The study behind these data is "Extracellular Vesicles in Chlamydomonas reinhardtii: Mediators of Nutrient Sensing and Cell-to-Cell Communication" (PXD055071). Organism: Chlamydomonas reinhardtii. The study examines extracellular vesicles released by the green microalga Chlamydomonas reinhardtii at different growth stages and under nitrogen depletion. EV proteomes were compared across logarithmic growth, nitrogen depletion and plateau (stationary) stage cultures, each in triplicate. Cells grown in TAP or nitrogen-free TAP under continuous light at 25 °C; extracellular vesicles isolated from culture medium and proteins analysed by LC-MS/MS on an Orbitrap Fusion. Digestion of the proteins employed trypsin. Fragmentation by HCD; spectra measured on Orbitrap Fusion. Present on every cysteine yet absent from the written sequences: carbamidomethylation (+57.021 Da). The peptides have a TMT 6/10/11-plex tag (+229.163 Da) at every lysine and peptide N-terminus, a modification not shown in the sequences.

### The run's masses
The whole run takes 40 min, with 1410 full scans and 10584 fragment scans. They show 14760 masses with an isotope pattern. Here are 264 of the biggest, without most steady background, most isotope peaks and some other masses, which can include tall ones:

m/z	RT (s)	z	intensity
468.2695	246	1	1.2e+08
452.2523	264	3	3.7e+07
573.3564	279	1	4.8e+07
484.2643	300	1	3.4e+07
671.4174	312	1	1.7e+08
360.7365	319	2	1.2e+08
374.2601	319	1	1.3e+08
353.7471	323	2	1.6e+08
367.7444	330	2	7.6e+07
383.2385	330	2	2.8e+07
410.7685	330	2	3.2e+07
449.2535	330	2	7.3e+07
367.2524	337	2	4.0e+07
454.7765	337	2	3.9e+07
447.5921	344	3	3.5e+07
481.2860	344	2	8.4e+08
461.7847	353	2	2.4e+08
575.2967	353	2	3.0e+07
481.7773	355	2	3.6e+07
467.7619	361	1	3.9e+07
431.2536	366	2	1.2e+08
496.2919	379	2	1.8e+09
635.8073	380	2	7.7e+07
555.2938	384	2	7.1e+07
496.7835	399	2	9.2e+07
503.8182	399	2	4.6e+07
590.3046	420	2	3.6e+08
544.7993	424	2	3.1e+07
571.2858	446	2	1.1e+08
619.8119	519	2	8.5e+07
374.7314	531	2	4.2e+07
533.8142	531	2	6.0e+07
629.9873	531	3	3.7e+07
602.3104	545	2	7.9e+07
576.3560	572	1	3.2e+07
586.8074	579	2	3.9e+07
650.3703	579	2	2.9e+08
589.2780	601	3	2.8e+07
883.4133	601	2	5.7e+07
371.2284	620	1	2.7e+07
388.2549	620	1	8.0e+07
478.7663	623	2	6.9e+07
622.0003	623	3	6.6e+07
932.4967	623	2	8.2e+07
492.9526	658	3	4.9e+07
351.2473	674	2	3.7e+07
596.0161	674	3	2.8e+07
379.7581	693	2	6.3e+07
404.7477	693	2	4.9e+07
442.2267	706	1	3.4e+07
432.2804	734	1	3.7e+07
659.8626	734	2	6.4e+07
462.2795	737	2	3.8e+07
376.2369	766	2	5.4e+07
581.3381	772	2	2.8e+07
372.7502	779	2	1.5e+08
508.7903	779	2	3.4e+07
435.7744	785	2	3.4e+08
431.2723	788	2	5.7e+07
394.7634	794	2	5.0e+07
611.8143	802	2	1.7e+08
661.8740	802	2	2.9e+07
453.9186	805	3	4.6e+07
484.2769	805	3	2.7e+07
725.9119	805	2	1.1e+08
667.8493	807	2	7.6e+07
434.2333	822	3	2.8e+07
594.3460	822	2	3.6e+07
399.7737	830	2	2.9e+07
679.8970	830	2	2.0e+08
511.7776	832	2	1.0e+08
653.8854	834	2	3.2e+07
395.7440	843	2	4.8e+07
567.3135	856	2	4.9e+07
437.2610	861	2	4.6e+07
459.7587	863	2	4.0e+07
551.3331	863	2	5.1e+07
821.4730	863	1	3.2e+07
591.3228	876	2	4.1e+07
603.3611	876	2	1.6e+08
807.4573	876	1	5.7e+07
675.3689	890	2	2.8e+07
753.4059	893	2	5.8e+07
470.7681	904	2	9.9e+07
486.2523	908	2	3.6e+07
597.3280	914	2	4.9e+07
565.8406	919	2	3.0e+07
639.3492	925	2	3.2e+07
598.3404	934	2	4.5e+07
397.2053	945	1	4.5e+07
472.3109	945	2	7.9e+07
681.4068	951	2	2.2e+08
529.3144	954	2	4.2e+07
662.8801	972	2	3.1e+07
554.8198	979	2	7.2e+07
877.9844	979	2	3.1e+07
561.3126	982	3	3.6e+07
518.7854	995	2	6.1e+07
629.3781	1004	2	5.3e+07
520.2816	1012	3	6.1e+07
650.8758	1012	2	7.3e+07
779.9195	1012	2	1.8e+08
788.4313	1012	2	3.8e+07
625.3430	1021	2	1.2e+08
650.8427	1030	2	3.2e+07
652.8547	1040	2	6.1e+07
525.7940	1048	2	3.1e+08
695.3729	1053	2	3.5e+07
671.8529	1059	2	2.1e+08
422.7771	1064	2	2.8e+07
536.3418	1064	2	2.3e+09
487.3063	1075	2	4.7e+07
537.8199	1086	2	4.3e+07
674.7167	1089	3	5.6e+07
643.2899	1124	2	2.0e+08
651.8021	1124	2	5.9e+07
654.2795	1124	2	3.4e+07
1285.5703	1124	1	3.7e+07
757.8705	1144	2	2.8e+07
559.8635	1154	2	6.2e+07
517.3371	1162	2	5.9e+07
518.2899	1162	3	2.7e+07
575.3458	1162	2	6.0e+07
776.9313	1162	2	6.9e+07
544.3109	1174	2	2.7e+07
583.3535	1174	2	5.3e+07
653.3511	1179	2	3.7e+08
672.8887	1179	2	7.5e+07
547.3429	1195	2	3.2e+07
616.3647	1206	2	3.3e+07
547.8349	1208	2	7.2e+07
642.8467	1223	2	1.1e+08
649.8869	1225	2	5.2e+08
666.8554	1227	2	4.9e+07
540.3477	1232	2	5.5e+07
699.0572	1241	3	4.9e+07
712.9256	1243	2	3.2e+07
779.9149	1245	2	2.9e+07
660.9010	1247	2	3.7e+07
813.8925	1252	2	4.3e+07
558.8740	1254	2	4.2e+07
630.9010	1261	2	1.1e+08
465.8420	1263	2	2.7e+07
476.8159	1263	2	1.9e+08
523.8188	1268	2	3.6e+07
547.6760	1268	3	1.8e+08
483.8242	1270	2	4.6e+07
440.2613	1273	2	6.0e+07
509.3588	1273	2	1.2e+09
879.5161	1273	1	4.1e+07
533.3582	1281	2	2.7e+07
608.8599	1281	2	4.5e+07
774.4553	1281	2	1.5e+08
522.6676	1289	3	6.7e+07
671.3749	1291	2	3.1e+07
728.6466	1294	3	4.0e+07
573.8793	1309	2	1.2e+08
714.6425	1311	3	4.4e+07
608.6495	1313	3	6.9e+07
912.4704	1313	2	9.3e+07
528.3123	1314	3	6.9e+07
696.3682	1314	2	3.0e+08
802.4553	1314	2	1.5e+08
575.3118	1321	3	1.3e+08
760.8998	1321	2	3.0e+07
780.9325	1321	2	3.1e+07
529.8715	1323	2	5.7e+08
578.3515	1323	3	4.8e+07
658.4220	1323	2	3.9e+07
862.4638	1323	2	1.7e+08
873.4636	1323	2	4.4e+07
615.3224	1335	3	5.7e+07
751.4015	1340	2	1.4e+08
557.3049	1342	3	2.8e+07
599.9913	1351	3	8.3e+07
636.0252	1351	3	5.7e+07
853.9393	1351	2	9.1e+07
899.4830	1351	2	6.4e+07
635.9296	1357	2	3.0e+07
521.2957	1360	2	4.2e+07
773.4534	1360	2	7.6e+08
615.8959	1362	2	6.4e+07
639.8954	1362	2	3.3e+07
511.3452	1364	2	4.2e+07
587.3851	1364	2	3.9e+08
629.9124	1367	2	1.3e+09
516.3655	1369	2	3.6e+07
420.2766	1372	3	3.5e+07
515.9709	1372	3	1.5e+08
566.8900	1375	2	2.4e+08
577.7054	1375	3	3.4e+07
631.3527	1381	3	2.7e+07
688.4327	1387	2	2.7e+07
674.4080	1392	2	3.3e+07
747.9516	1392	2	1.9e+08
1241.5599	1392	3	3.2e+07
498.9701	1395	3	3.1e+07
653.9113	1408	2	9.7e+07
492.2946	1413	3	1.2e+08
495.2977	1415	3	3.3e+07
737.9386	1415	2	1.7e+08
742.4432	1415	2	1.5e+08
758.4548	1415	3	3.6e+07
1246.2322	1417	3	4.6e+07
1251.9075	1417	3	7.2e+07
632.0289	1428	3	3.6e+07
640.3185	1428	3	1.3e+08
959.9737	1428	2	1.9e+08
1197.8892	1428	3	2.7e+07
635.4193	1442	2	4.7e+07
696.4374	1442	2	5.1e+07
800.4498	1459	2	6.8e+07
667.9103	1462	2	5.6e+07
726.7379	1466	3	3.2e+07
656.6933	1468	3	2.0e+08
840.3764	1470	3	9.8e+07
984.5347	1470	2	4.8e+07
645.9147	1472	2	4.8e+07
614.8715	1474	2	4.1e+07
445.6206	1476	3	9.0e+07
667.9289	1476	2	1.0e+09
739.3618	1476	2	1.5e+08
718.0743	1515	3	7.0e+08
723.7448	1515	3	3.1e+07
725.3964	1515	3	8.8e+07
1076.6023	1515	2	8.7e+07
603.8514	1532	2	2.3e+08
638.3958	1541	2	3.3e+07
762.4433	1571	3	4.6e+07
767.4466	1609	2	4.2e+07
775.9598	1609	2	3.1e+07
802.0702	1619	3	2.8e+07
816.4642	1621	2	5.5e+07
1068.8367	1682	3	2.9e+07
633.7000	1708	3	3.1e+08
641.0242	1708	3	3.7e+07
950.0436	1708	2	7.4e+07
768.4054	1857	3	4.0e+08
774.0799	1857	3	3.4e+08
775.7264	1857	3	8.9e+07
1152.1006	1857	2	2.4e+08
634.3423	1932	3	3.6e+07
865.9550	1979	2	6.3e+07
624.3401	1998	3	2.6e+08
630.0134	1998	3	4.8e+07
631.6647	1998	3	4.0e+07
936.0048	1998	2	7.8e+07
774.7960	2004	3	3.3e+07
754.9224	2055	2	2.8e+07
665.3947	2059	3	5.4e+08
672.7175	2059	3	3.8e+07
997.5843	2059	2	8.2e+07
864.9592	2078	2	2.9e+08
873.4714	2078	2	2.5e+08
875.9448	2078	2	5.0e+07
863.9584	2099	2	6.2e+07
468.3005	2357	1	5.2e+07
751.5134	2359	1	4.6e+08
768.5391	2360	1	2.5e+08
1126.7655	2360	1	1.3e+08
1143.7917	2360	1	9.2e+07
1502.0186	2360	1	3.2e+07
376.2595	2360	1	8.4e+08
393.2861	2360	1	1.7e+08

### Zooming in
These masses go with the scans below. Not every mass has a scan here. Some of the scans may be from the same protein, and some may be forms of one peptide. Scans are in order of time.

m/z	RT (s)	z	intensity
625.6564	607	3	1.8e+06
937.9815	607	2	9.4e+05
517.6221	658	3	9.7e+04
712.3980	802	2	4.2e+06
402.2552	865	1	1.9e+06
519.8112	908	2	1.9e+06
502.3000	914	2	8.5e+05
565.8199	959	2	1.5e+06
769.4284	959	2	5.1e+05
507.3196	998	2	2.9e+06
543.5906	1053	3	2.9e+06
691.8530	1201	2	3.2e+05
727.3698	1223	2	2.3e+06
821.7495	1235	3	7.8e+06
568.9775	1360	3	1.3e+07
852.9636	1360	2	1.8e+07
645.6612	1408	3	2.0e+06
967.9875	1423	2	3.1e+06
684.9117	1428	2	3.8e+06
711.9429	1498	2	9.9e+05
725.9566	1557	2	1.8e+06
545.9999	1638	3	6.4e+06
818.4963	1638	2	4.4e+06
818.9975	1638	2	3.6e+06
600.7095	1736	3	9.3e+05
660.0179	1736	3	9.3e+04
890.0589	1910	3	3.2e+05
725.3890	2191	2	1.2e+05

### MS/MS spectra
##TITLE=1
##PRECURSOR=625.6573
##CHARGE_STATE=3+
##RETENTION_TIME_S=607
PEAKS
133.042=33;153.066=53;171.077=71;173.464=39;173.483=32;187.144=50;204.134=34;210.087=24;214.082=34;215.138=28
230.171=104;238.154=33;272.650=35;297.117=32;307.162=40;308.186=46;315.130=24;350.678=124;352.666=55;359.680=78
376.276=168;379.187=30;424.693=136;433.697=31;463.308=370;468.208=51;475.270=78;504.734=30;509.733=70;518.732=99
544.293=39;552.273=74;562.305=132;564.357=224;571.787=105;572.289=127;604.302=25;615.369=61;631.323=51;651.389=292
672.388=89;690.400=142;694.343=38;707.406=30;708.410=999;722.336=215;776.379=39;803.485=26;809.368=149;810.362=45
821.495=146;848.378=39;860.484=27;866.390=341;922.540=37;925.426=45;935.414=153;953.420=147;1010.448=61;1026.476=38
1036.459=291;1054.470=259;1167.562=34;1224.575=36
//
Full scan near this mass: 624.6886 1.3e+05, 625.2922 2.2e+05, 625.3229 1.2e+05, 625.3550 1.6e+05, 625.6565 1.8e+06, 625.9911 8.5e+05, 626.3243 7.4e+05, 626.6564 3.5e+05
Matched peaks:
* 376.276 = y1 +K
* 463.308 = y2 +S
* 564.357 = y3 +T
* 651.389 = y4 +S
* 708.410 = y5 +G
* 821.495 = y6 +L
* 922.540 = y7 +T
* 475.270 = b3 +SGT
* 562.305 = b4 +S
* 722.336 = b5 +C
* 809.368 = b6 +S
* 866.390 = b7 +G
* 953.420 = b8 +S
* 1054.470 = b9 +T
* 1167.562 = b10 +L
* 1224.575 = b11 +G
* 690.400 = y5-H2O
* 803.485 = y6-H2O
* 544.293 = b4-H2O
* 848.378 = b7-H2O
* 935.414 = b8-H2O
* 1036.459 = b9-H2O
* 694.343 = a5
* 925.426 = a8
* 1026.476 = a9
* 187.144 = int. TL-CO
* 215.138 = int. TL
* 133.042 = Imm-C(cam)
* 230.171 = cleaved tag
Proposed peptides:
* SGTSCSGSTLGSTSK (firm, 99%)
From: Fungal lipase-type domain-containing protein (CHLRE_09g399400v5, A0A2K3DCY5)

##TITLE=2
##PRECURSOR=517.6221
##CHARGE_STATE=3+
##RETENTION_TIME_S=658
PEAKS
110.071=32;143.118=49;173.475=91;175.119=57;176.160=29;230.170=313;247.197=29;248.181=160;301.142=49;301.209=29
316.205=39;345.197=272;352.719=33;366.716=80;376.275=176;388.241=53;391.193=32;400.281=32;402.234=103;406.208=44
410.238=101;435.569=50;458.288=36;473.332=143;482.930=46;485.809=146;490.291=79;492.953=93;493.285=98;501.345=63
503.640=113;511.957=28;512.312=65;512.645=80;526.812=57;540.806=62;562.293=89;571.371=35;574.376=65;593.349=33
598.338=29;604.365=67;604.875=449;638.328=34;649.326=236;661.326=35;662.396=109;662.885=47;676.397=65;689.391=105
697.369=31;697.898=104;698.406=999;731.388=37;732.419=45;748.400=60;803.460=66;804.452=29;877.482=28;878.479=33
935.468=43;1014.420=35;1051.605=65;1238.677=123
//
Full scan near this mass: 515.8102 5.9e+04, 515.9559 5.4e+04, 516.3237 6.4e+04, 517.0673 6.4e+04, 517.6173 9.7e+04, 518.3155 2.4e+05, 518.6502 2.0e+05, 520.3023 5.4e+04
Matched peaks:
* 175.119 = y1 +R
* 388.241 = y3 +RG
* 689.391 = y6 +MGL
* 345.197 = y6++
* 490.291 = b2 +IM[Oxidation]
* 732.419 = b4 +EL
* 803.460 = b5 +A
* 230.170 = cleaved tag
Proposed peptides:
* IM[Oxidation]ELAGMGLRGR picked at isotope +2 (speculative, 30%)
From: Peptidase M14 domain-containing protein (CHLRE_07g335900v5, A0A2K3DK64), if the peptide is right

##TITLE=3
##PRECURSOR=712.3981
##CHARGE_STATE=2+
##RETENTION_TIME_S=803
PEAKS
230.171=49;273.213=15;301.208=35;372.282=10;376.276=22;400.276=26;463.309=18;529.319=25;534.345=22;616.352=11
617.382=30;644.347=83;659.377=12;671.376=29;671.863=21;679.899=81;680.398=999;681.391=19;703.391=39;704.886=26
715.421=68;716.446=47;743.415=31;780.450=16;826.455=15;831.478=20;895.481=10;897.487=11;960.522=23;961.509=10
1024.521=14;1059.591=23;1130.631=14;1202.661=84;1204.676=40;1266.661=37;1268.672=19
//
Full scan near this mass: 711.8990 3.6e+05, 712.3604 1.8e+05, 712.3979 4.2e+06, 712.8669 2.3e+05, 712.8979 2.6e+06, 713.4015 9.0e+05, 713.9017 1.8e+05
Matched peaks:
* 376.276 = y1 +K
* 463.309 = y2 +S
* 534.345 = y3 +A
* 780.450 = y5 +VM[Oxidation]
* 895.481 = y6 +D
* 1024.521 = y7 +E
* 301.208 = b1 +A
* 400.276 = b2 +V
* 529.319 = b3 +E
* 644.347 = b4 +D
* 743.415 = b5 +V
* 617.382 = y4-CH4SO
* 716.446 = y5-CH4SO
* 831.478 = y6-CH4SO
* 960.522 = y7-CH4SO
* 1059.591 = y8-CH4SO
* 826.455 = b6-CH4SO
* 897.487 = b7-CH4SO
* 273.213 = a1
* 372.282 = a2
* 616.352 = a4
* 715.421 = a5
* 680.398 = p-CH4SO++
* 703.391 = p-H2O++
* 230.171 = cleaved tag
Proposed peptides:
* AVEDVM[Oxidation]ASK (firm, 99%)
From: 30S ribosomal protein 3, chloroplastic (CHLRE_02g083950v5, A8I8A3)

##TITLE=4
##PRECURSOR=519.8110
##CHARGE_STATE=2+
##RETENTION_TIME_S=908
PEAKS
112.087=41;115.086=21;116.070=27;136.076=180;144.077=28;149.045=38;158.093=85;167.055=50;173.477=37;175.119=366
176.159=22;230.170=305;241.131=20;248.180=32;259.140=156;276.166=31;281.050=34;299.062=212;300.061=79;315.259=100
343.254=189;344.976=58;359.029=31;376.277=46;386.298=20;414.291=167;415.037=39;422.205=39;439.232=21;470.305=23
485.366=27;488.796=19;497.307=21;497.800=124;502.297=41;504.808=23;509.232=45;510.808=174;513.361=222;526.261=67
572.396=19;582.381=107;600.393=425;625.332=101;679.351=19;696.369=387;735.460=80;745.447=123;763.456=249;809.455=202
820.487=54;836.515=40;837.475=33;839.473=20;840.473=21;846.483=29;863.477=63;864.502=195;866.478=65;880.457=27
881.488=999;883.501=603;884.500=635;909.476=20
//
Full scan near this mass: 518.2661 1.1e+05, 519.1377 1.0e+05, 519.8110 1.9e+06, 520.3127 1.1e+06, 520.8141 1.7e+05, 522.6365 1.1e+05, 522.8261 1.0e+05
Matched peaks:
* 175.119 = y1 +R
* 276.166 = y2 +T
* 439.232 = y3 +Y
* 526.261 = y4 +S
* 625.332 = y5 +V
* 696.369 = y6 +A
* 343.254 = b1 +L
* 414.291 = b2 +A
* 513.361 = b3 +V
* 600.393 = b4 +S
* 763.456 = b5 +Y
* 864.502 = b6 +T
* 158.093 = y1-NH3
* 259.140 = y2-NH3
* 422.205 = y3-NH3
* 509.232 = y4-NH3
* 582.381 = b4-H2O
* 745.447 = b5-H2O
* 315.259 = a1
* 386.298 = a2
* 485.366 = a3
* 572.396 = a4
* 735.460 = a5
* 510.808 = p-H2O++
* 112.087 = Imm-R-NH3
* 136.076 = Imm-Y
* 230.170 = cleaved tag
Proposed peptides:
* LAVSYTR (firm, 99%)
From: VWFA domain-containing protein (CHLRE_09g401900v5, A0A2K3DCR6)

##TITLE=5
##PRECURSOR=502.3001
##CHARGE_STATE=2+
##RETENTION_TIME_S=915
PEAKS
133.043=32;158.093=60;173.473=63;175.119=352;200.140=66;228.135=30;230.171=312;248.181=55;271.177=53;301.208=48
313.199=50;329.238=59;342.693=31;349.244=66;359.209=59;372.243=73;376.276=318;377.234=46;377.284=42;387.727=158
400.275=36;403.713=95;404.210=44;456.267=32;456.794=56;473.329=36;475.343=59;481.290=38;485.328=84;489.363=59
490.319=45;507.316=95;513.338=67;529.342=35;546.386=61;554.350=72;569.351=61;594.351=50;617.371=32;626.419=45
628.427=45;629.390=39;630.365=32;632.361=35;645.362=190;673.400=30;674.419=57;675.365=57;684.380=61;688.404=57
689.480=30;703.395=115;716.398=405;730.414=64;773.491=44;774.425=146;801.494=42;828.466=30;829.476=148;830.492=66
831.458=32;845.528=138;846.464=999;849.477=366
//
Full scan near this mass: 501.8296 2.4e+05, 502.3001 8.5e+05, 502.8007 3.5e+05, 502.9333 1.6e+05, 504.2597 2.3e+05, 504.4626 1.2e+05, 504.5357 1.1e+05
Matched peaks:
* 175.119 = y1 +R
* 632.361 = y5
* 703.395 = y6 +A
* 301.208 = b1 +A
* 372.243 = b2 +A
* 485.328 = b3 +L
* 645.362 = b4 +C
* 716.398 = b5 +A
* 829.476 = b6 +I
* 158.093 = y1-NH3
* 271.177 = y2-NH3
* 688.404 = a5
* 133.043 = Imm-C(cam)
* 230.171 = cleaved tag
Proposed peptides:
* AALCAIR (firm, 99%)
From: AP-1 complex subunit gamma (CHLRE_16g676650v5, A0A2K3CVC5)

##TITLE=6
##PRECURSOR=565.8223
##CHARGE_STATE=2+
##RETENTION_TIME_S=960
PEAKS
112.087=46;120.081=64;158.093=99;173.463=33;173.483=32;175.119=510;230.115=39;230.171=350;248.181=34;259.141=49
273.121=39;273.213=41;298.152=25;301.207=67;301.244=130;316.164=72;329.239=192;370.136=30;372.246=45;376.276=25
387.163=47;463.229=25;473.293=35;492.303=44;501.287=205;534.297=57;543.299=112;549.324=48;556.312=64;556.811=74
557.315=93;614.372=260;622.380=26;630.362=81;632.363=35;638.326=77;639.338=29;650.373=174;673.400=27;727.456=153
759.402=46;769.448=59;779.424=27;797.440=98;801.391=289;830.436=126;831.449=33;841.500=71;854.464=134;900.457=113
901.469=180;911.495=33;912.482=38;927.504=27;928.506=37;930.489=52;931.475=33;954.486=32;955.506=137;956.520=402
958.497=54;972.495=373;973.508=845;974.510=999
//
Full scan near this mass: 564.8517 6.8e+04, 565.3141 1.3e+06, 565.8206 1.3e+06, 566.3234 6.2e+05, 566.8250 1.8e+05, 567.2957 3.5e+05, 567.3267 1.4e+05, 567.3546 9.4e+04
Matched peaks:
* 175.119 = y1 +R
* 259.141 = y4++ +LND
* 630.362 = y5 +L
* 759.402 = y6 +E
* 830.436 = y7 +A
* 301.207 = b1 +A
* 372.246 = b2 +A
* 501.287 = b3 +E
* 614.372 = b4 +L
* 727.456 = b5 +L
* 841.500 = b6 +N
* 956.520 = b7 +D
* 158.093 = y1-NH3
* 273.121 = y2-NH3
* 387.163 = y3-NH3
* 273.213 = a1
* 473.293 = a3
* 557.315 = p-NH3++
* 112.087 = Imm-R-NH3
* 230.171 = cleaved tag
Proposed peptides:
* AAELLNDR (firm, 99%)
From: AP-1 complex subunit gamma (CHLRE_16g676650v5, A0A2K3CVC5)

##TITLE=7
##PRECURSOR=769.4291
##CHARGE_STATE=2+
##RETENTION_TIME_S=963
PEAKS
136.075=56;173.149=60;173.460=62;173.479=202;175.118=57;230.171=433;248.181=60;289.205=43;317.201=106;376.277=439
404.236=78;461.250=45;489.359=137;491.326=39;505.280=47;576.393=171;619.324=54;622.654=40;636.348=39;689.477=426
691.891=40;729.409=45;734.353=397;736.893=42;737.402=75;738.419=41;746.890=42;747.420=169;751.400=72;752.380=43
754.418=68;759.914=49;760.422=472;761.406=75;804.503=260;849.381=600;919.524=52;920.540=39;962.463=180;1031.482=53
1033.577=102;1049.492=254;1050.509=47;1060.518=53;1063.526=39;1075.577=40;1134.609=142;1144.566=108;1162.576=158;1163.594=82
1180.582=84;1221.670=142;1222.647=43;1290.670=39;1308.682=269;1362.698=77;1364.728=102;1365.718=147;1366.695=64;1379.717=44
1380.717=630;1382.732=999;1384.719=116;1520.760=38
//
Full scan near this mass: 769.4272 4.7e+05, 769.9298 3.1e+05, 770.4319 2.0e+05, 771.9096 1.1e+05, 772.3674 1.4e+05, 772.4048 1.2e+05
Matched peaks:
* 376.277 = y1 +K
* 489.359 = y2 +I
* 576.393 = y3 +S
* 689.477 = y4 +L
* 804.503 = y5 +N[Deamidated]
* 919.524 = y6 +D
* 1033.577 = y7 +N
* 1134.609 = y8 +T
* 1221.670 = y9 +S
* 317.201 = b1 +S
* 404.236 = b2 +S
* 505.280 = b3 +T
* 619.324 = b4 +N
* 734.353 = b5 +D
* 849.381 = b6 +N[Deamidated]
* 962.463 = b7 +L
* 1049.492 = b8 +S
* 1162.576 = b9 +I
* 1031.482 = b8-H2O
* 1144.566 = b9-H2O
* 289.205 = a1
* 760.422 = p-H2O++
* 230.171 = cleaved tag
Proposed peptides:
* SSTNDN[Deamidated]LSIK (firm, 99%)
From: Fungal lipase-type domain-containing protein (CHLRE_09g399400v5, A0A2K3DCY5)

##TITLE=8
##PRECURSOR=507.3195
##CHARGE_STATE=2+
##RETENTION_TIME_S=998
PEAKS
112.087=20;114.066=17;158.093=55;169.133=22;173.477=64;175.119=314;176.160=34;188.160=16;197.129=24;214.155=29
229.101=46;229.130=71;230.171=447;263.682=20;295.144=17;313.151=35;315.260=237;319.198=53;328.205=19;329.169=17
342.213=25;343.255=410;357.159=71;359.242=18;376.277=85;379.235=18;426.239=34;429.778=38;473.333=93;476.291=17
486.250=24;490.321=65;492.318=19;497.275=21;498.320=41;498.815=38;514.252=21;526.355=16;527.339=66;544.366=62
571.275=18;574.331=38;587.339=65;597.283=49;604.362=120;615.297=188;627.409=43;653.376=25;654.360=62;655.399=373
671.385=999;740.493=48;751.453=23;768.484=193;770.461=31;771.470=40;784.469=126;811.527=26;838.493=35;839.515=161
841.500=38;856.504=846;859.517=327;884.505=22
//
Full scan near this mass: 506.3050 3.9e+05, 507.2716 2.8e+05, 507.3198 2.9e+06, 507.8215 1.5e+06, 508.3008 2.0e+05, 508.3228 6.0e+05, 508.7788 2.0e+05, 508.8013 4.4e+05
Matched peaks:
* 175.119 = y1 +R
* 359.242 = y3 +LA
* 574.331 = y5 +SQ
* 671.385 = y6 +P
* 343.255 = b1 +L
* 527.339 = b3 +PS
* 655.399 = b4 +Q
* 768.484 = b5 +L
* 839.515 = b6 +A
* 158.093 = y1-NH3
* 229.130 = y2-NH3
* 342.213 = y3-NH3
* 653.376 = y6-H2O
* 654.360 = y6-NH3
* 751.453 = b5-NH3
* 315.260 = a1
* 740.493 = a5
* 811.527 = a6
* 498.320 = p-H2O++
* 313.151 = int. PSQ
* 497.275 = int. PSQLA
* 112.087 = Imm-R-NH3
* 230.171 = cleaved tag
Proposed peptides:
* LPSQLAR (firm, 99%)
From: AP-1 complex subunit gamma (CHLRE_16g676650v5, A0A2K3CVC5)

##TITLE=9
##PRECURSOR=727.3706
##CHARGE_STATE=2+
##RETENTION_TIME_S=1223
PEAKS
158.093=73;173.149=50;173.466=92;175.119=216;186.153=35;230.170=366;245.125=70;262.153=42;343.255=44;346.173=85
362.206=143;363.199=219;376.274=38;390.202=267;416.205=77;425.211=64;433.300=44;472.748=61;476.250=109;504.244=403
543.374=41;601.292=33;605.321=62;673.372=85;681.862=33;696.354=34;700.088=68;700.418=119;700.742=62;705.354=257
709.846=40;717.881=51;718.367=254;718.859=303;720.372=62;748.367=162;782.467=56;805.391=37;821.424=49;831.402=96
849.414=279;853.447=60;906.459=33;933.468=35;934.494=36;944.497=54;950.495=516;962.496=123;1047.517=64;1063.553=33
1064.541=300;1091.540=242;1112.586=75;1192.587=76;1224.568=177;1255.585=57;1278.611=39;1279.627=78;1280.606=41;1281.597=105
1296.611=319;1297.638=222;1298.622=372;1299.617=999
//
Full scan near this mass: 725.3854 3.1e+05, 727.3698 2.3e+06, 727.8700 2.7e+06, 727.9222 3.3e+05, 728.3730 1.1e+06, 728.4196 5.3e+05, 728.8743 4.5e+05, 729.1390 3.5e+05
Matched peaks:
* 175.119 = y1 +R
* 262.153 = y2 +S
* 363.199 = y3 +T
* 605.321 = y5 +LE
* 853.447 = y7 +FT
* 950.495 = y8 +P
* 1064.541 = y9 +N
* 390.202 = b1 +C
* 504.244 = b2 +N
* 601.292 = b3 +P
* 748.367 = b4 +F
* 849.414 = b5 +T
* 962.496 = b6 +L
* 1091.540 = b7 +E
* 1192.587 = b8 +T
* 1279.627 = b9 +S
* 158.093 = y1-NH3
* 245.125 = y2-NH3
* 346.173 = y3-NH3
* 933.468 = y8-NH3
* 1047.517 = y9-NH3
* 831.402 = b5-H2O
* 362.206 = a1
* 476.250 = a2
* 720.372 = a4
* 821.424 = a5
* 718.367 = p-H2O++
* 718.859 = p-NH3++
* 230.170 = cleaved tag
Proposed peptides:
* CNPFTLETSR (firm, 99%)
From: Pherophorin domain-containing protein (CHLRE_11g483351v5, A0A2K3D8X3)

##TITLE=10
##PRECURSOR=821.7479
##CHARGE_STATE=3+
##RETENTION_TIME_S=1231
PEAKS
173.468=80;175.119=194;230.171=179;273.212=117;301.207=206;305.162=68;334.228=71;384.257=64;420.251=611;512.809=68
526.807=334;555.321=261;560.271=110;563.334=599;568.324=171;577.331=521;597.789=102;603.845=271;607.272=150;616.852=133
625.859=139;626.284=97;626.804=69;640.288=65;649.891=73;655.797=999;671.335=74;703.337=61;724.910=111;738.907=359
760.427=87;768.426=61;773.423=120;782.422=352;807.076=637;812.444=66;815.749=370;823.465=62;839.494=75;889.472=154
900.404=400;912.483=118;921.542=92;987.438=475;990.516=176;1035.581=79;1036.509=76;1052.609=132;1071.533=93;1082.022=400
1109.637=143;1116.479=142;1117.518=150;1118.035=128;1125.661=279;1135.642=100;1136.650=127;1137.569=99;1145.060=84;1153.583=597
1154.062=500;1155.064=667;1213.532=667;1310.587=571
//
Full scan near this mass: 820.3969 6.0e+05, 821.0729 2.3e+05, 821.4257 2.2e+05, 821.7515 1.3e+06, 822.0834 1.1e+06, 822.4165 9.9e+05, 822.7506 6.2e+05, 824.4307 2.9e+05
Matched peaks:
* 175.119 = y1 +R
* 640.288 = y5
* 900.404 = y7 +PY
* 987.438 = y8 +S
* 1116.479 = y9 +E
* 1213.532 = y10 +P
* 607.272 = y10++
* 1310.587 = y11 +P
* 655.797 = y11++
* 1082.022 = y19++
* 301.207 = b1 +A
* 334.228 = b4++ +PLR
* 839.494 = b6 +GD
* 420.251 = b6++
* 1052.609 = b8 +VN
* 526.807 = b8++
* 577.331 = b9++ +T
* 625.859 = b10++ +P
* 738.907 = b12++ +PE
* 782.422 = b13++ +S
* 912.483 = b15++ +PY
* 1071.533 = b18++ +SCA
* 1145.060 = b19++ +F
* 305.162 = y2-NH3
* 921.542 = b7-NH3
* 1035.581 = b8-NH3
* 1135.642 = b9-H2O
* 568.324 = b9-H2O++
* 616.852 = b10-H2O++
* 773.423 = b13-H2O++
* 273.212 = a1
* 815.749 = p-H2O+++
* 230.171 = cleaved tag
* 1136.650 = b9-H2O isotope
Proposed peptides:
* APLRGDVNTPPESPYSCAFR (firm, 99%)
From: SRCR domain-containing protein (CHLRE_10g458800v5, A8I0W3)

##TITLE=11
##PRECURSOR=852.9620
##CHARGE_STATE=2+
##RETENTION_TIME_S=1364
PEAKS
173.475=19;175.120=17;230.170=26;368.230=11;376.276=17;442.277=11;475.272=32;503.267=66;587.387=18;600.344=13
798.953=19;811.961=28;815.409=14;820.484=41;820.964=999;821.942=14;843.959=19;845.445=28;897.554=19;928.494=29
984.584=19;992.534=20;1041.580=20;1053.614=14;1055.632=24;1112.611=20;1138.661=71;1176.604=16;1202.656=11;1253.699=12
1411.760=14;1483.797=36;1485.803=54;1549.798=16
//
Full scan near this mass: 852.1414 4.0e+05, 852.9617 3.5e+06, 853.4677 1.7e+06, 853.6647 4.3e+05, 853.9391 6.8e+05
Matched peaks:
* 175.120 = y1 +R
* 442.277 = y4 +GPL
* 600.344 = y6 +AS
* 897.554 = y9 +ALI
* 984.584 = y10 +S
* 1055.632 = y11 +A
* 1202.656 = y12 +M[Oxidation]
* 503.267 = b3 +GTD
* 1176.604 = b10
* 368.230 = y3-NH3
* 1138.661 = y12-CH4SO
* 815.409 = b7-CH4SO
* 928.494 = b8-CH4SO
* 1041.580 = b9-CH4SO
* 1112.611 = b10-CH4SO
* 475.272 = a3
* 820.964 = p-CH4SO++
* 843.959 = p-H2O++
* 230.170 = cleaved tag
Proposed peptides:
* GTDM[Oxidation]ASALIASGPLR (good, 90%)
From: Fungal lipase-type domain-containing protein (CHLRE_09g399400v5, A0A2K3DCY5)

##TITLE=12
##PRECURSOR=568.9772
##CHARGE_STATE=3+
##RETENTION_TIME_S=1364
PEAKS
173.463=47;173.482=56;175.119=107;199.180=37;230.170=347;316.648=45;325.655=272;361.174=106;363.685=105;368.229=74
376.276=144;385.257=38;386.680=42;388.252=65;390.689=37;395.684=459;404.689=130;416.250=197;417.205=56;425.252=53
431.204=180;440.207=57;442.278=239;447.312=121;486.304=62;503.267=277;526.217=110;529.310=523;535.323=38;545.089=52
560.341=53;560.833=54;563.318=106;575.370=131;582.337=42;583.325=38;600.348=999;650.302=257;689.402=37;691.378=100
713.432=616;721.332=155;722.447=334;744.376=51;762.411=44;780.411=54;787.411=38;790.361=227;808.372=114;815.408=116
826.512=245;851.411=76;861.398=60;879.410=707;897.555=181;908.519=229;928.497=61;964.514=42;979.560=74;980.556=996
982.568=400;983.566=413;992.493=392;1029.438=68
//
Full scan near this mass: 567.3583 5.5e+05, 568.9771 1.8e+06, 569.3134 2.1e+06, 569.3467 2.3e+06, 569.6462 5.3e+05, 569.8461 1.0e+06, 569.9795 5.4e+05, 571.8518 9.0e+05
The same neutral mass as scan 11, at another charge and at about the same time. Shared peaks include that scan's b3, y1, y4, y6 and y9.
Matched peaks:
* 175.119 = y1 +R
* 385.257 = y3 +PL
* 442.278 = y4 +G
* 529.310 = y5 +S
* 600.348 = y6 +A
* 713.432 = y7 +I
* 826.512 = y8 +L
* 897.555 = y9 +A
* 503.267 = b3 +GTD
* 650.302 = b4 +M[Oxidation]
* 808.372 = b6 +AS
* 879.410 = b7 +A
* 992.493 = b8 +L
* 368.229 = y3-NH3
* 425.252 = y4-NH3
* 582.337 = y6-H2O
* 583.325 = y6-NH3
* 744.376 = b6-CH4SO
* 790.361 = b6-H2O
* 815.408 = b7-CH4SO
* 861.398 = b7-H2O
* 928.497 = b8-CH4SO
* 851.411 = a7
* 230.170 = cleaved tag
Proposed peptides:
* GTDM[Oxidation]ASALIASGPLR (firm, 99%)
From: Fungal lipase-type domain-containing protein (CHLRE_09g399400v5, A0A2K3DCY5)

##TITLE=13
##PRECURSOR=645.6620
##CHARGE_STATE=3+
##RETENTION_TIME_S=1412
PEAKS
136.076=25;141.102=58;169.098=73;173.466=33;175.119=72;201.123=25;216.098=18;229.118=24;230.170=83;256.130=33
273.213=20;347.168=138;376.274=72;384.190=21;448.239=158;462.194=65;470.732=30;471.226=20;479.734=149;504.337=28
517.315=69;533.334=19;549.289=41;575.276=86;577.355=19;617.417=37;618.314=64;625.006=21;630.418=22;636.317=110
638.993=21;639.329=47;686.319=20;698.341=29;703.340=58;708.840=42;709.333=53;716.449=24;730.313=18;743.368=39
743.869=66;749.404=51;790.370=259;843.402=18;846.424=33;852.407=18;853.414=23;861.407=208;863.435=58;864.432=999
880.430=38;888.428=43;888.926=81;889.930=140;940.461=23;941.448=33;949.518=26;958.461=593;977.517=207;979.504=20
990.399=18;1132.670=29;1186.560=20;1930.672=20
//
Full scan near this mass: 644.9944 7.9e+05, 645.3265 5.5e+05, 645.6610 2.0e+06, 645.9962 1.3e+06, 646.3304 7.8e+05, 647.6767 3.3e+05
Matched peaks:
* 175.119 = y1 +R
* 347.168 = y3 +GD
* 462.194 = y4 +D
* 575.276 = y5 +L
* 703.340 = y6 +Q
* 790.370 = y7 +S
* 861.407 = y8 +A
* 958.461 = y9 +P
* 479.734 = y9++
* 1186.560 = y11 +DI
* 448.239 = b1 +W[Dioxidation]
* 549.289 = b2 +T
* 636.317 = b3 +S
* 749.404 = b4 +I
* 864.432 = b5 +D
* 977.517 = b6 +I
* 843.402 = y8-H2O
* 470.732 = y9-H2O++
* 618.314 = b3-H2O
* 846.424 = b5-H2O
* 949.518 = a6
* 141.102 = int. PA-CO
* 169.098 = int. PA
* 201.123 = int. SI
* 216.098 = int. SQ
* 229.118 = int. ID
* 256.130 = int. PAS
* 384.190 = int. PASQ
* 230.170 = cleaved tag
Proposed peptides:
* W[Dioxidation]TSIDIPASQLDGDR (good, 90%)
From: Pherophorin domain-containing protein (CHLRE_02g094450v5, A0A2K3E1H8)

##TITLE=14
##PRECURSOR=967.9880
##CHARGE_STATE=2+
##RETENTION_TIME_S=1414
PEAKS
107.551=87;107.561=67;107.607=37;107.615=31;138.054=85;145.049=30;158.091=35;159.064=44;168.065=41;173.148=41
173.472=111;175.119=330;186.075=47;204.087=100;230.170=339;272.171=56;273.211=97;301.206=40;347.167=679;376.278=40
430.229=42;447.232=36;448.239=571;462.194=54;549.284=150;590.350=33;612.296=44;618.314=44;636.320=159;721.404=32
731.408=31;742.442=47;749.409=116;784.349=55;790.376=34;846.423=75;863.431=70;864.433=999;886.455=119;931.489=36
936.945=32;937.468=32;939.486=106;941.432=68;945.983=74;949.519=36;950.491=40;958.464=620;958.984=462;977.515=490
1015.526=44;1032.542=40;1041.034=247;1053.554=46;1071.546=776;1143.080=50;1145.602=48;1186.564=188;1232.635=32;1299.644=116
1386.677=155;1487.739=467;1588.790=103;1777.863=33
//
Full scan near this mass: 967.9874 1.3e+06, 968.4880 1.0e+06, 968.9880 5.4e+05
Same neutral mass as scan 13, in a different charge state and at about the same time. Recurring here: scan 13's b5, b6, y1, y3, y4, y7, y9 and y11.
Matched peaks:
* 175.119 = y1 +R
* 347.167 = y3 +GD
* 462.194 = y4 +D
* 790.376 = y7 +SQL
* 958.464 = y9 +PA
* 1071.546 = y10 +I
* 1186.564 = y11 +D
* 1299.644 = y12 +I
* 1386.677 = y13 +S
* 1487.739 = y14 +T
* 448.239 = b1 +W[Dioxidation]
* 549.284 = b2 +T
* 636.320 = b3 +S
* 749.409 = b4 +I
* 864.433 = b5 +D
* 977.515 = b6 +I
* 1145.602 = b8 +PA
* 1232.635 = b9 +S
* 1588.790 = b12 +QLD
* 158.091 = y1-NH3
* 941.432 = y9-NH3
* 618.314 = b3-H2O
* 846.423 = b5-H2O
* 721.404 = a4
* 949.519 = a6
* 958.984 = p-H2O++
* 612.296 = int. PASQLD
* 230.170 = cleaved tag
Proposed peptides:
* W[Dioxidation]TSIDIPASQLDGDR (good, 90%)
From: Pherophorin domain-containing protein (CHLRE_02g094450v5, A0A2K3E1H8)

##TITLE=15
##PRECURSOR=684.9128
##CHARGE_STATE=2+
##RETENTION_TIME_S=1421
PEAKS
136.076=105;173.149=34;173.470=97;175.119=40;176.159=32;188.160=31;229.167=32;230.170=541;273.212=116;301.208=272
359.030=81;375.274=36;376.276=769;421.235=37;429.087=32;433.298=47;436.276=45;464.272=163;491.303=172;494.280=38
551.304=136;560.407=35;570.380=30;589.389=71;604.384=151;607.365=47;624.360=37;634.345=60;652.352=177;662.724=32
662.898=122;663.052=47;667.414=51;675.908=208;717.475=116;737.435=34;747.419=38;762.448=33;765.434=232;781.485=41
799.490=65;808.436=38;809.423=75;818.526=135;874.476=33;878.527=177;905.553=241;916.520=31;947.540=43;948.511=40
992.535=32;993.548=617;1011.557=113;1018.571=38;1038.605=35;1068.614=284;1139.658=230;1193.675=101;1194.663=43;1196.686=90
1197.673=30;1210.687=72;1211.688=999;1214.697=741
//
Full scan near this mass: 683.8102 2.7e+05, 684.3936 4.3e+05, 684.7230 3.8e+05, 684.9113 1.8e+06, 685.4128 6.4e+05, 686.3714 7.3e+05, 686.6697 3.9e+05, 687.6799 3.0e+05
Matched peaks:
* 376.276 = y1 +K
* 491.303 = y2 +D
* 604.384 = y3 +L
* 717.475 = y4 +L
* 818.526 = y5 +T
* 905.553 = y6 +S
* 1068.614 = y7 +Y
* 301.208 = b1 +A
* 464.272 = b2 +Y
* 551.304 = b3 +S
* 652.352 = b4 +T
* 765.434 = b5 +L
* 878.527 = b6 +L
* 993.548 = b7 +D
* 634.345 = b4-H2O
* 747.419 = b5-H2O
* 273.212 = a1
* 436.276 = a2
* 624.360 = a4
* 675.908 = p-H2O++
* 136.076 = Imm-Y
* 230.170 = cleaved tag
Proposed peptides:
* AYSTLLDK (firm, 99%)
From: Choice-of-anchor I domain-containing protein (CHLRE_08g359300v5, A8JGF3)

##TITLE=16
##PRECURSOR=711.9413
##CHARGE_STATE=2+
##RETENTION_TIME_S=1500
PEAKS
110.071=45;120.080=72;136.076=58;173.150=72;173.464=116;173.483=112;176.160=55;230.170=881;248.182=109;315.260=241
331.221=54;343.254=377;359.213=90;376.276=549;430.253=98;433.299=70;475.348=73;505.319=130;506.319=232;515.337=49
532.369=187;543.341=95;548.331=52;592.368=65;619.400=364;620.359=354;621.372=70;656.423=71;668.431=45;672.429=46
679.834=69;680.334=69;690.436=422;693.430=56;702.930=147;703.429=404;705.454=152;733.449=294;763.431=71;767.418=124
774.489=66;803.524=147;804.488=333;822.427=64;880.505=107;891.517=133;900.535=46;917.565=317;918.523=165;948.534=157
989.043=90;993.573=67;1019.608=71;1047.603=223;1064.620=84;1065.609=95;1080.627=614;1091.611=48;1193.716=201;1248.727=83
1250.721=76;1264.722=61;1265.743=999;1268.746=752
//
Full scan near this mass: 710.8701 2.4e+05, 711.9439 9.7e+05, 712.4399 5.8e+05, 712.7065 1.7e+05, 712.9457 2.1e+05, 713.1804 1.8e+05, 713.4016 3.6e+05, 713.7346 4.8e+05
Matched peaks:
* 376.276 = y1 +K
* 475.348 = y2 +V
* 532.369 = y3 +G
* 619.400 = y4 +S
* 690.436 = y5 +A
* 803.524 = y6 +L
* 917.565 = y7 +N
* 1080.627 = y8 +Y
* 343.254 = b1 +I
* 506.319 = b2 +Y
* 620.359 = b3 +N
* 733.449 = b4 +L
* 804.488 = b5 +A
* 891.517 = b6 +S
* 948.534 = b7 +G
* 1047.603 = b8 +V
* 515.337 = y3-NH3
* 672.429 = y5-H2O
* 900.535 = y7-NH3
* 315.260 = a1
* 592.368 = a3
* 705.454 = a4
* 1019.608 = a8
* 702.930 = p-H2O++
* 703.429 = p-NH3++
* 136.076 = Imm-Y
* 230.170 = cleaved tag
Proposed peptides:
* IYNLASGVK (firm, 99%)
From: Choice-of-anchor I domain-containing protein (CHLRE_08g359300v5, A8JGF3)

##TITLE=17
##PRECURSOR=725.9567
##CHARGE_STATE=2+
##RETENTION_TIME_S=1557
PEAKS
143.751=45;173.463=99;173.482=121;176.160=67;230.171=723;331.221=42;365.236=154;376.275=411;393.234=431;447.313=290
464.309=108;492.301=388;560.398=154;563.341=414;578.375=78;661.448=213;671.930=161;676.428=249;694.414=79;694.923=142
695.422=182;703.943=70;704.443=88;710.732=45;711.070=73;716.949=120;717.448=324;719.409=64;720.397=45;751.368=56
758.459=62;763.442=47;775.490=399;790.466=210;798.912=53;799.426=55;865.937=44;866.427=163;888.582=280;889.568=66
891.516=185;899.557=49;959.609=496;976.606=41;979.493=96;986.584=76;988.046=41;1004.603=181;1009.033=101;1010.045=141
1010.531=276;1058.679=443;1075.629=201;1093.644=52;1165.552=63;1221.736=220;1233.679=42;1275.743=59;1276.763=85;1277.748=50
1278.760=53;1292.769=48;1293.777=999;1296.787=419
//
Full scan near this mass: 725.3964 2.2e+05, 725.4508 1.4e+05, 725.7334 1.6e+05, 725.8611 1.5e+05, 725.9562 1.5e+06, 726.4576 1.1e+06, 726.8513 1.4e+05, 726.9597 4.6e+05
Matched peaks:
* 376.275 = y1 +K
* 447.313 = y2 +A
* 560.398 = y3 +L
* 661.448 = y4 +T
* 331.221 = y4++
* 775.490 = y5 +N
* 888.582 = y6 +L
* 959.609 = y7 +A
* 1058.679 = y8 +V
* 393.234 = b1 +Y
* 492.301 = b2 +V
* 563.341 = b3 +A
* 676.428 = b4 +L
* 790.466 = b5 +N
* 891.516 = b6 +T
* 1004.603 = b7 +L
* 1075.629 = b8 +A
* 758.459 = y5-NH3
* 986.584 = b7-H2O
* 365.236 = a1
* 464.309 = a2
* 976.606 = a7
* 716.949 = p-H2O++
* 717.448 = p-NH3++
* 230.171 = cleaved tag
Proposed peptides:
* YVALNTLAK (firm, 99%)
From: AP-1 complex subunit gamma (CHLRE_16g676650v5, A0A2K3CVC5)

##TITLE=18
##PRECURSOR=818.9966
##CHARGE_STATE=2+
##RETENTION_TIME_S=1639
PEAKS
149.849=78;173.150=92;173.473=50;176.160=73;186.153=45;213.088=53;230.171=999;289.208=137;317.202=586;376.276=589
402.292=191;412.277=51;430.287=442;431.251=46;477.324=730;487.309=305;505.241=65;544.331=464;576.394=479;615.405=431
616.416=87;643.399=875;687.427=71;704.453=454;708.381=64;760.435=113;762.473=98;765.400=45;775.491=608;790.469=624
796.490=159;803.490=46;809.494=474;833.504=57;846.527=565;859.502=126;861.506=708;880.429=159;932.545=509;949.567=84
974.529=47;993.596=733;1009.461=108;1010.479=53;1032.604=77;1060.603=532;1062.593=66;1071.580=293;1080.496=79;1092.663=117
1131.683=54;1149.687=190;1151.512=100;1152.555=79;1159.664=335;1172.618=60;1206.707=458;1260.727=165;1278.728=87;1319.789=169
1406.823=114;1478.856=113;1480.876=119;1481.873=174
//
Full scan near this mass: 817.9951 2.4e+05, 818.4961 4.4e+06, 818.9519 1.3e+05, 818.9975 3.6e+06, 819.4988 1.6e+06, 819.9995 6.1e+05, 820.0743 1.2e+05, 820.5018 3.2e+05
Matched peaks:
* 376.276 = y1 +K
* 477.324 = y2 +T
* 576.394 = y3 +V
* 704.453 = y4 +Q
* 775.491 = y5 +A
* 846.527 = y6 +A
* 993.596 = y7 +F
* 1092.663 = y8 +V
* 1149.687 = y9 +G
* 1206.707 = y10 +G
* 1319.789 = y11 +L
* 317.202 = b1 +S
* 430.287 = b2 +L
* 487.309 = b3 +G
* 544.331 = b4 +G
* 643.399 = b5 +V
* 790.469 = b6 +F
* 861.506 = b7 +A
* 932.545 = b8 +A
* 1060.603 = b9 +Q
* 1159.664 = b10 +V
* 1260.727 = b11 +T
* 687.427 = y4-NH3
* 1131.683 = y9-H2O
* 412.277 = b2-H2O
* 289.208 = a1
* 402.292 = a2
* 615.405 = a5
* 762.473 = a6
* 1032.604 = a9
* 809.494 = p-H2O++
* 230.171 = cleaved tag
Proposed peptides:
* SLGGVFAAQVTK picked at isotope +1 (firm, 99%)
From: Choline transporter-like protein (CHLRE_01g021500v5, A0A2K3E635)

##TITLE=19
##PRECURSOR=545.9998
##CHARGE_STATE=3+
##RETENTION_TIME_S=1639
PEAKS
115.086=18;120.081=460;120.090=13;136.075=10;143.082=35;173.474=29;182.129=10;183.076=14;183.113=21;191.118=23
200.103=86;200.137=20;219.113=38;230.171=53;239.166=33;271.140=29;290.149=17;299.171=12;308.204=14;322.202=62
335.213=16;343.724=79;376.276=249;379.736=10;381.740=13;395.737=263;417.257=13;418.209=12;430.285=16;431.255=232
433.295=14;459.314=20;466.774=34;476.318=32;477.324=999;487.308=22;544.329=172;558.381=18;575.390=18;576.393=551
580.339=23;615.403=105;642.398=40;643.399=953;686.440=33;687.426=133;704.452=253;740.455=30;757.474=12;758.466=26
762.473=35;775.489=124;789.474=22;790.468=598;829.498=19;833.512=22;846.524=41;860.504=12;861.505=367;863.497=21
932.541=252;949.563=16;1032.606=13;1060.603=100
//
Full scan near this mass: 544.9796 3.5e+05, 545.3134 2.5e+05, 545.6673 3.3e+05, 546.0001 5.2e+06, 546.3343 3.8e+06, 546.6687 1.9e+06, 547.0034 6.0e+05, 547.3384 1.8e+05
Matched peaks:
* 376.276 = y1 +K
* 477.324 = y2 +T
* 239.166 = y2++
* 576.393 = y3 +V
* 704.452 = y4 +Q
* 775.489 = y5 +A
* 846.524 = y6 +A
* 430.285 = b2 +SL
* 487.308 = b3 +G
* 544.329 = b4 +G
* 643.399 = b5 +V
* 790.468 = b6 +F
* 861.505 = b7 +A
* 932.541 = b8 +A
* 1060.603 = b9 +Q
* 558.381 = y3-H2O
* 686.440 = y4-H2O
* 687.426 = y4-NH3
* 343.724 = y4-H2O++
* 757.474 = y5-H2O
* 758.466 = y5-NH3
* 379.736 = y5-NH3++
* 829.498 = y6-NH3
* 459.314 = a3
* 615.403 = a5
* 762.473 = a6
* 833.512 = a7
* 1032.606 = a9
* 115.086 = int. AA-CO
* 143.082 = int. AA
* 191.118 = int. FA-CO
* 200.103 = int. AQ
* 219.113 = int. FA
* 271.140 = int. AAQ
* 290.149 = int. FAA
* 299.171 = int. AQV
* 418.209 = int. FAAQ
* 120.081 = Imm-F
* 230.171 = cleaved tag
Proposed peptides:
* SLGGVFAAQVTK (firm, 99%)
From: Choline transporter-like protein (CHLRE_01g021500v5, A0A2K3E635)

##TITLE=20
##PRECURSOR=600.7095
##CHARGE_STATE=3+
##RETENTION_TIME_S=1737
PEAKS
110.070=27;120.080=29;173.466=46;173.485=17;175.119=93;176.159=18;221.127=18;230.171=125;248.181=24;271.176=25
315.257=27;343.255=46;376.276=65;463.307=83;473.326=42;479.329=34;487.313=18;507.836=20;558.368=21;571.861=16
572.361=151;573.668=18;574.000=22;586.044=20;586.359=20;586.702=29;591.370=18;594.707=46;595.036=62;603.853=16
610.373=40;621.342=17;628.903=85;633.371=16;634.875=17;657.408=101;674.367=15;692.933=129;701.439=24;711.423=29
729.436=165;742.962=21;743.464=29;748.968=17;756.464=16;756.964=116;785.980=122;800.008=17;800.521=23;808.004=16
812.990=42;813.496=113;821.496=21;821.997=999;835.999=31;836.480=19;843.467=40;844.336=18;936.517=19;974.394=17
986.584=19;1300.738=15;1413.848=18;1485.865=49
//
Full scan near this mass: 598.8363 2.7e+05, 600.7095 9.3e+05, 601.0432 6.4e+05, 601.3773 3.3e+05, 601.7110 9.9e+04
Matched peaks:
* 175.119 = y1 +R
* 657.408 = y5
* 843.467 = y7 +GE
* 729.436 = y11++
* 343.255 = b1 +L
* 487.313 = b3 +GS
* 479.329 = b5++ +LK
* 507.836 = b6++ +G
* 572.361 = b7++ +E
* 628.903 = b8++ +L
* 692.933 = b9++ +Q
* 756.964 = b10++ +Q
* 813.496 = b11++ +L
* 271.176 = y2-NH3
* 315.257 = a1
* 594.707 = p-H2O+++
* 595.036 = p-NH3+++
* 230.171 = cleaved tag
Proposed peptides:
* LGSLKGELQQLR (firm, 99%)
From: Uncharacterized protein (CHLRE_14g617900v5, A8HNX3)

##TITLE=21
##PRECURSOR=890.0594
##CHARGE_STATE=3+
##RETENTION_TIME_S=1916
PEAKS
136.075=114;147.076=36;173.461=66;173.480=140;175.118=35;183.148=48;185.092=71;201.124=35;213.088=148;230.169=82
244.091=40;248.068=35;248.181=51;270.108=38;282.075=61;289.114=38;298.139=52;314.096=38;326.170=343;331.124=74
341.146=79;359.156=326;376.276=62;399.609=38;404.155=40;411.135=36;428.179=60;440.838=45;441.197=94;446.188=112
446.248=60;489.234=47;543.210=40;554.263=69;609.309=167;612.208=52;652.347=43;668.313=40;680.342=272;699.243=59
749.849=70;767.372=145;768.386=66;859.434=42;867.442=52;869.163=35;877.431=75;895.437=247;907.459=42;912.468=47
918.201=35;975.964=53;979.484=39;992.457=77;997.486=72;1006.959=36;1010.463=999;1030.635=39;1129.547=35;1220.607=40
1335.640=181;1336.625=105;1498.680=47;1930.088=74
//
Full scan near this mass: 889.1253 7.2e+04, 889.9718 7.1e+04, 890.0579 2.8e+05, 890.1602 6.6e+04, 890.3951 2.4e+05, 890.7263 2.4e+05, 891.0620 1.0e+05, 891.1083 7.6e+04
Matched peaks:
* 147.076 = y2 +GA
* 359.156 = y4 +PD
* 446.188 = y5 +S
* 446.248 = b2 +SE
* 609.309 = b3 +Y
* 680.342 = b4 +A
* 767.372 = b5 +S
* 895.437 = b6 +Q
* 1010.463 = b7 +D
* 1220.607 = b9 +PL
* 1335.640 = b10 +D
* 1498.680 = b11 +Y
* 244.091 = y3-H2O
* 341.146 = y4-H2O
* 428.179 = y5-H2O
* 543.210 = y6-NH3
* 877.431 = b6-H2O
* 992.457 = b7-H2O
* 652.347 = a4
* 867.442 = a6
* 185.092 = int. SP
* 201.124 = int. LS
* 213.088 = int. DP
* 248.068 = int. SC
* 270.108 = int. PDG
* 289.114 = int. SNS
* 326.170 = int. DPL
* 331.124 = int. SQD
* 411.135 = int. SCY
* 441.197 = int. DPLD
* 489.234 = int. PLDY
* 136.075 = Imm-Y
* 230.169 = cleaved tag
Proposed peptides:
* SEYASQDPLDYLSCYSNSPDGA (firm, 99%)
From: SRCR domain-containing protein (CHLRE_10g458800v5, A8I0W3)

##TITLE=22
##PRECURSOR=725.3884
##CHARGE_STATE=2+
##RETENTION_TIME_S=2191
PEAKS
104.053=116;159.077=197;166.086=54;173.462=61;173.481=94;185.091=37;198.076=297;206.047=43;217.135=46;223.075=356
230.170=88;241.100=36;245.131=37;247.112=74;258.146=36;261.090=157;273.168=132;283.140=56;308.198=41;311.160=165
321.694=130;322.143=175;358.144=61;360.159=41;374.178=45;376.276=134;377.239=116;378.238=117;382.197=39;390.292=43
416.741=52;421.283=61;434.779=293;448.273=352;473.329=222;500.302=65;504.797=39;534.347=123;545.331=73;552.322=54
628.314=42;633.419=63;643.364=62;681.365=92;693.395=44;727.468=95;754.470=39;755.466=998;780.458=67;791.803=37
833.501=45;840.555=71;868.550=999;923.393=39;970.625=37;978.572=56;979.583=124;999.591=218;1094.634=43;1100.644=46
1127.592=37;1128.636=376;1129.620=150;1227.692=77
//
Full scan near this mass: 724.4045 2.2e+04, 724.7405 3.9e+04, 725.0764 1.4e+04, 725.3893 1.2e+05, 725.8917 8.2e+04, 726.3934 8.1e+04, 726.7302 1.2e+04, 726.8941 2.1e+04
Matched peaks:
* 223.075 = y2 +M[Oxidation]G
* 322.143 = y3 +V
* 377.239 = b1 +F
* 448.273 = b2 +A
* 545.331 = b3 +P
* 755.466 = b5 +PL
* 868.550 = b6 +L
* 999.591 = b7 +M
* 1128.636 = b8 +E
* 1227.692 = b9 +V
* 159.077 = y2-CH4SO
* 258.146 = y3-CH4SO
* 727.468 = a5
* 840.555 = a6
* 1100.644 = a8
* 245.131 = int. LM
* 247.112 = int. VM[Oxidation]
* 261.090 = int. ME
* 308.198 = int. PPL
* 360.159 = int. MEV
* 374.178 = int. LME
* 421.283 = int. PPLL
* 552.322 = int. PPLLM
* 681.365 = int. PPLLME
* 104.053 = Imm-M
* 230.170 = cleaved tag
Proposed peptides:
* FAPPLLMEVM[Oxidation]G (firm, 99%)
From: Choline transporter-like protein (CHLRE_01g021500v5, A0A2K3E635)

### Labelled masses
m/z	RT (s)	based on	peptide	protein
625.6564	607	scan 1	SGTSCSGSTLGSTSK	Fungal lipase-type domain-containing protein (A0A2K3DCY5)
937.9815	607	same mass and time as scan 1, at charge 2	SGTSCSGSTLGSTSK	Fungal lipase-type domain-containing protein (A0A2K3DCY5)
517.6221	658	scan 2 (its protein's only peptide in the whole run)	IM[Oxidation]ELAGMGLRGR picked at isotope +2 (only a guess)	Peptidase M14 domain-containing protein (A0A2K3DK64), if the peptide is right (rests on one peptide)
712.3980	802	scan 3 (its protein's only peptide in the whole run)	AVEDVM[Oxidation]ASK	30S ribosomal protein 3, chloroplastic (A8I8A3) (rests on one peptide)
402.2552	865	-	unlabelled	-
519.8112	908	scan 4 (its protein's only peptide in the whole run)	LAVSYTR	VWFA domain-containing protein (A0A2K3DCR6) (rests on one peptide)
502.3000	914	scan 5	AALCAIR	AP-1 complex subunit gamma (A0A2K3CVC5)
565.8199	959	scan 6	AAELLNDR	AP-1 complex subunit gamma (A0A2K3CVC5)
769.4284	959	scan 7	SSTNDN[Deamidated]LSIK	Fungal lipase-type domain-containing protein (A0A2K3DCY5)
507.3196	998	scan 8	LPSQLAR	AP-1 complex subunit gamma (A0A2K3CVC5)
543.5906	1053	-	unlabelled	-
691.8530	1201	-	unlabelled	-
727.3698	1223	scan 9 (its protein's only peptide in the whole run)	CNPFTLETSR	Pherophorin domain-containing protein (A0A2K3D8X3) (rests on one peptide)
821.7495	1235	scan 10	APLRGDVNTPPESPYSCAFR	SRCR domain-containing protein (A8I0W3)
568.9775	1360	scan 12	GTDM[Oxidation]ASALIASGPLR	Fungal lipase-type domain-containing protein (A0A2K3DCY5)
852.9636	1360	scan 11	GTDM[Oxidation]ASALIASGPLR	Fungal lipase-type domain-containing protein (A0A2K3DCY5)
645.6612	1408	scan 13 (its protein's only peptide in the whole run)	W[Dioxidation]TSIDIPASQLDGDR	Pherophorin domain-containing protein (A0A2K3E1H8) (rests on one peptide)
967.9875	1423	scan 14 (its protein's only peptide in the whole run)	W[Dioxidation]TSIDIPASQLDGDR	Pherophorin domain-containing protein (A0A2K3E1H8) (rests on one peptide)
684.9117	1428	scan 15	AYSTLLDK	Choice-of-anchor I domain-containing protein (A8JGF3)
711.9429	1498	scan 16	IYNLASGVK	Choice-of-anchor I domain-containing protein (A8JGF3)
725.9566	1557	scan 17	YVALNTLAK	AP-1 complex subunit gamma (A0A2K3CVC5)
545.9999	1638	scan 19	SLGGVFAAQVTK	Choline transporter-like protein (A0A2K3E635)
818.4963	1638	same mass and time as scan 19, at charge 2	SLGGVFAAQVTK	Choline transporter-like protein (A0A2K3E635)
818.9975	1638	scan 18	SLGGVFAAQVTK picked at isotope +1	Choline transporter-like protein (A0A2K3E635)
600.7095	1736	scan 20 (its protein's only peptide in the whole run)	LGSLKGELQQLR	Uncharacterized protein (A8HNX3) (rests on one peptide)
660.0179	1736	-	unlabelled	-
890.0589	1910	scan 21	SEYASQDPLDYLSCYSNSPDGA	SRCR domain-containing protein (A8I0W3)
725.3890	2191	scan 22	FAPPLLMEVM[Oxidation]G	Choline transporter-like protein (A0A2K3E635)

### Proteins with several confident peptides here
- Scans 1, 7, 11 and 12: 3 peptides of Fungal lipase-type domain-containing protein (CHLRE_09g399400v5, A0A2K3DCY5). These scans cover residues 344-353, 356-370 and 755-769 of its 1195 residues.
- Scans 5, 6, 8 and 17: 4 peptides of AP-1 complex subunit gamma (CHLRE_16g676650v5, A0A2K3CVC5). These scans cover residues 156-162, 178-185, 325-333 and 542-548 of its 876 residues.
- Scans 10 and 21: 2 peptides of SRCR domain-containing protein (CHLRE_10g458800v5, A8I0W3). These scans cover residues 160-181 and 224-243 of its 438 residues.
- Scans 15 and 16: 2 peptides of Choice-of-anchor I domain-containing protein (CHLRE_08g359300v5, A8JGF3). These scans cover residues 150-158 and 252-259 of its 594 residues.
- Scans 18, 19 and 22: 2 peptides of Choline transporter-like protein (CHLRE_01g021500v5, A0A2K3E635). These scans cover residues 178-189 and 779-789 of its 803 residues.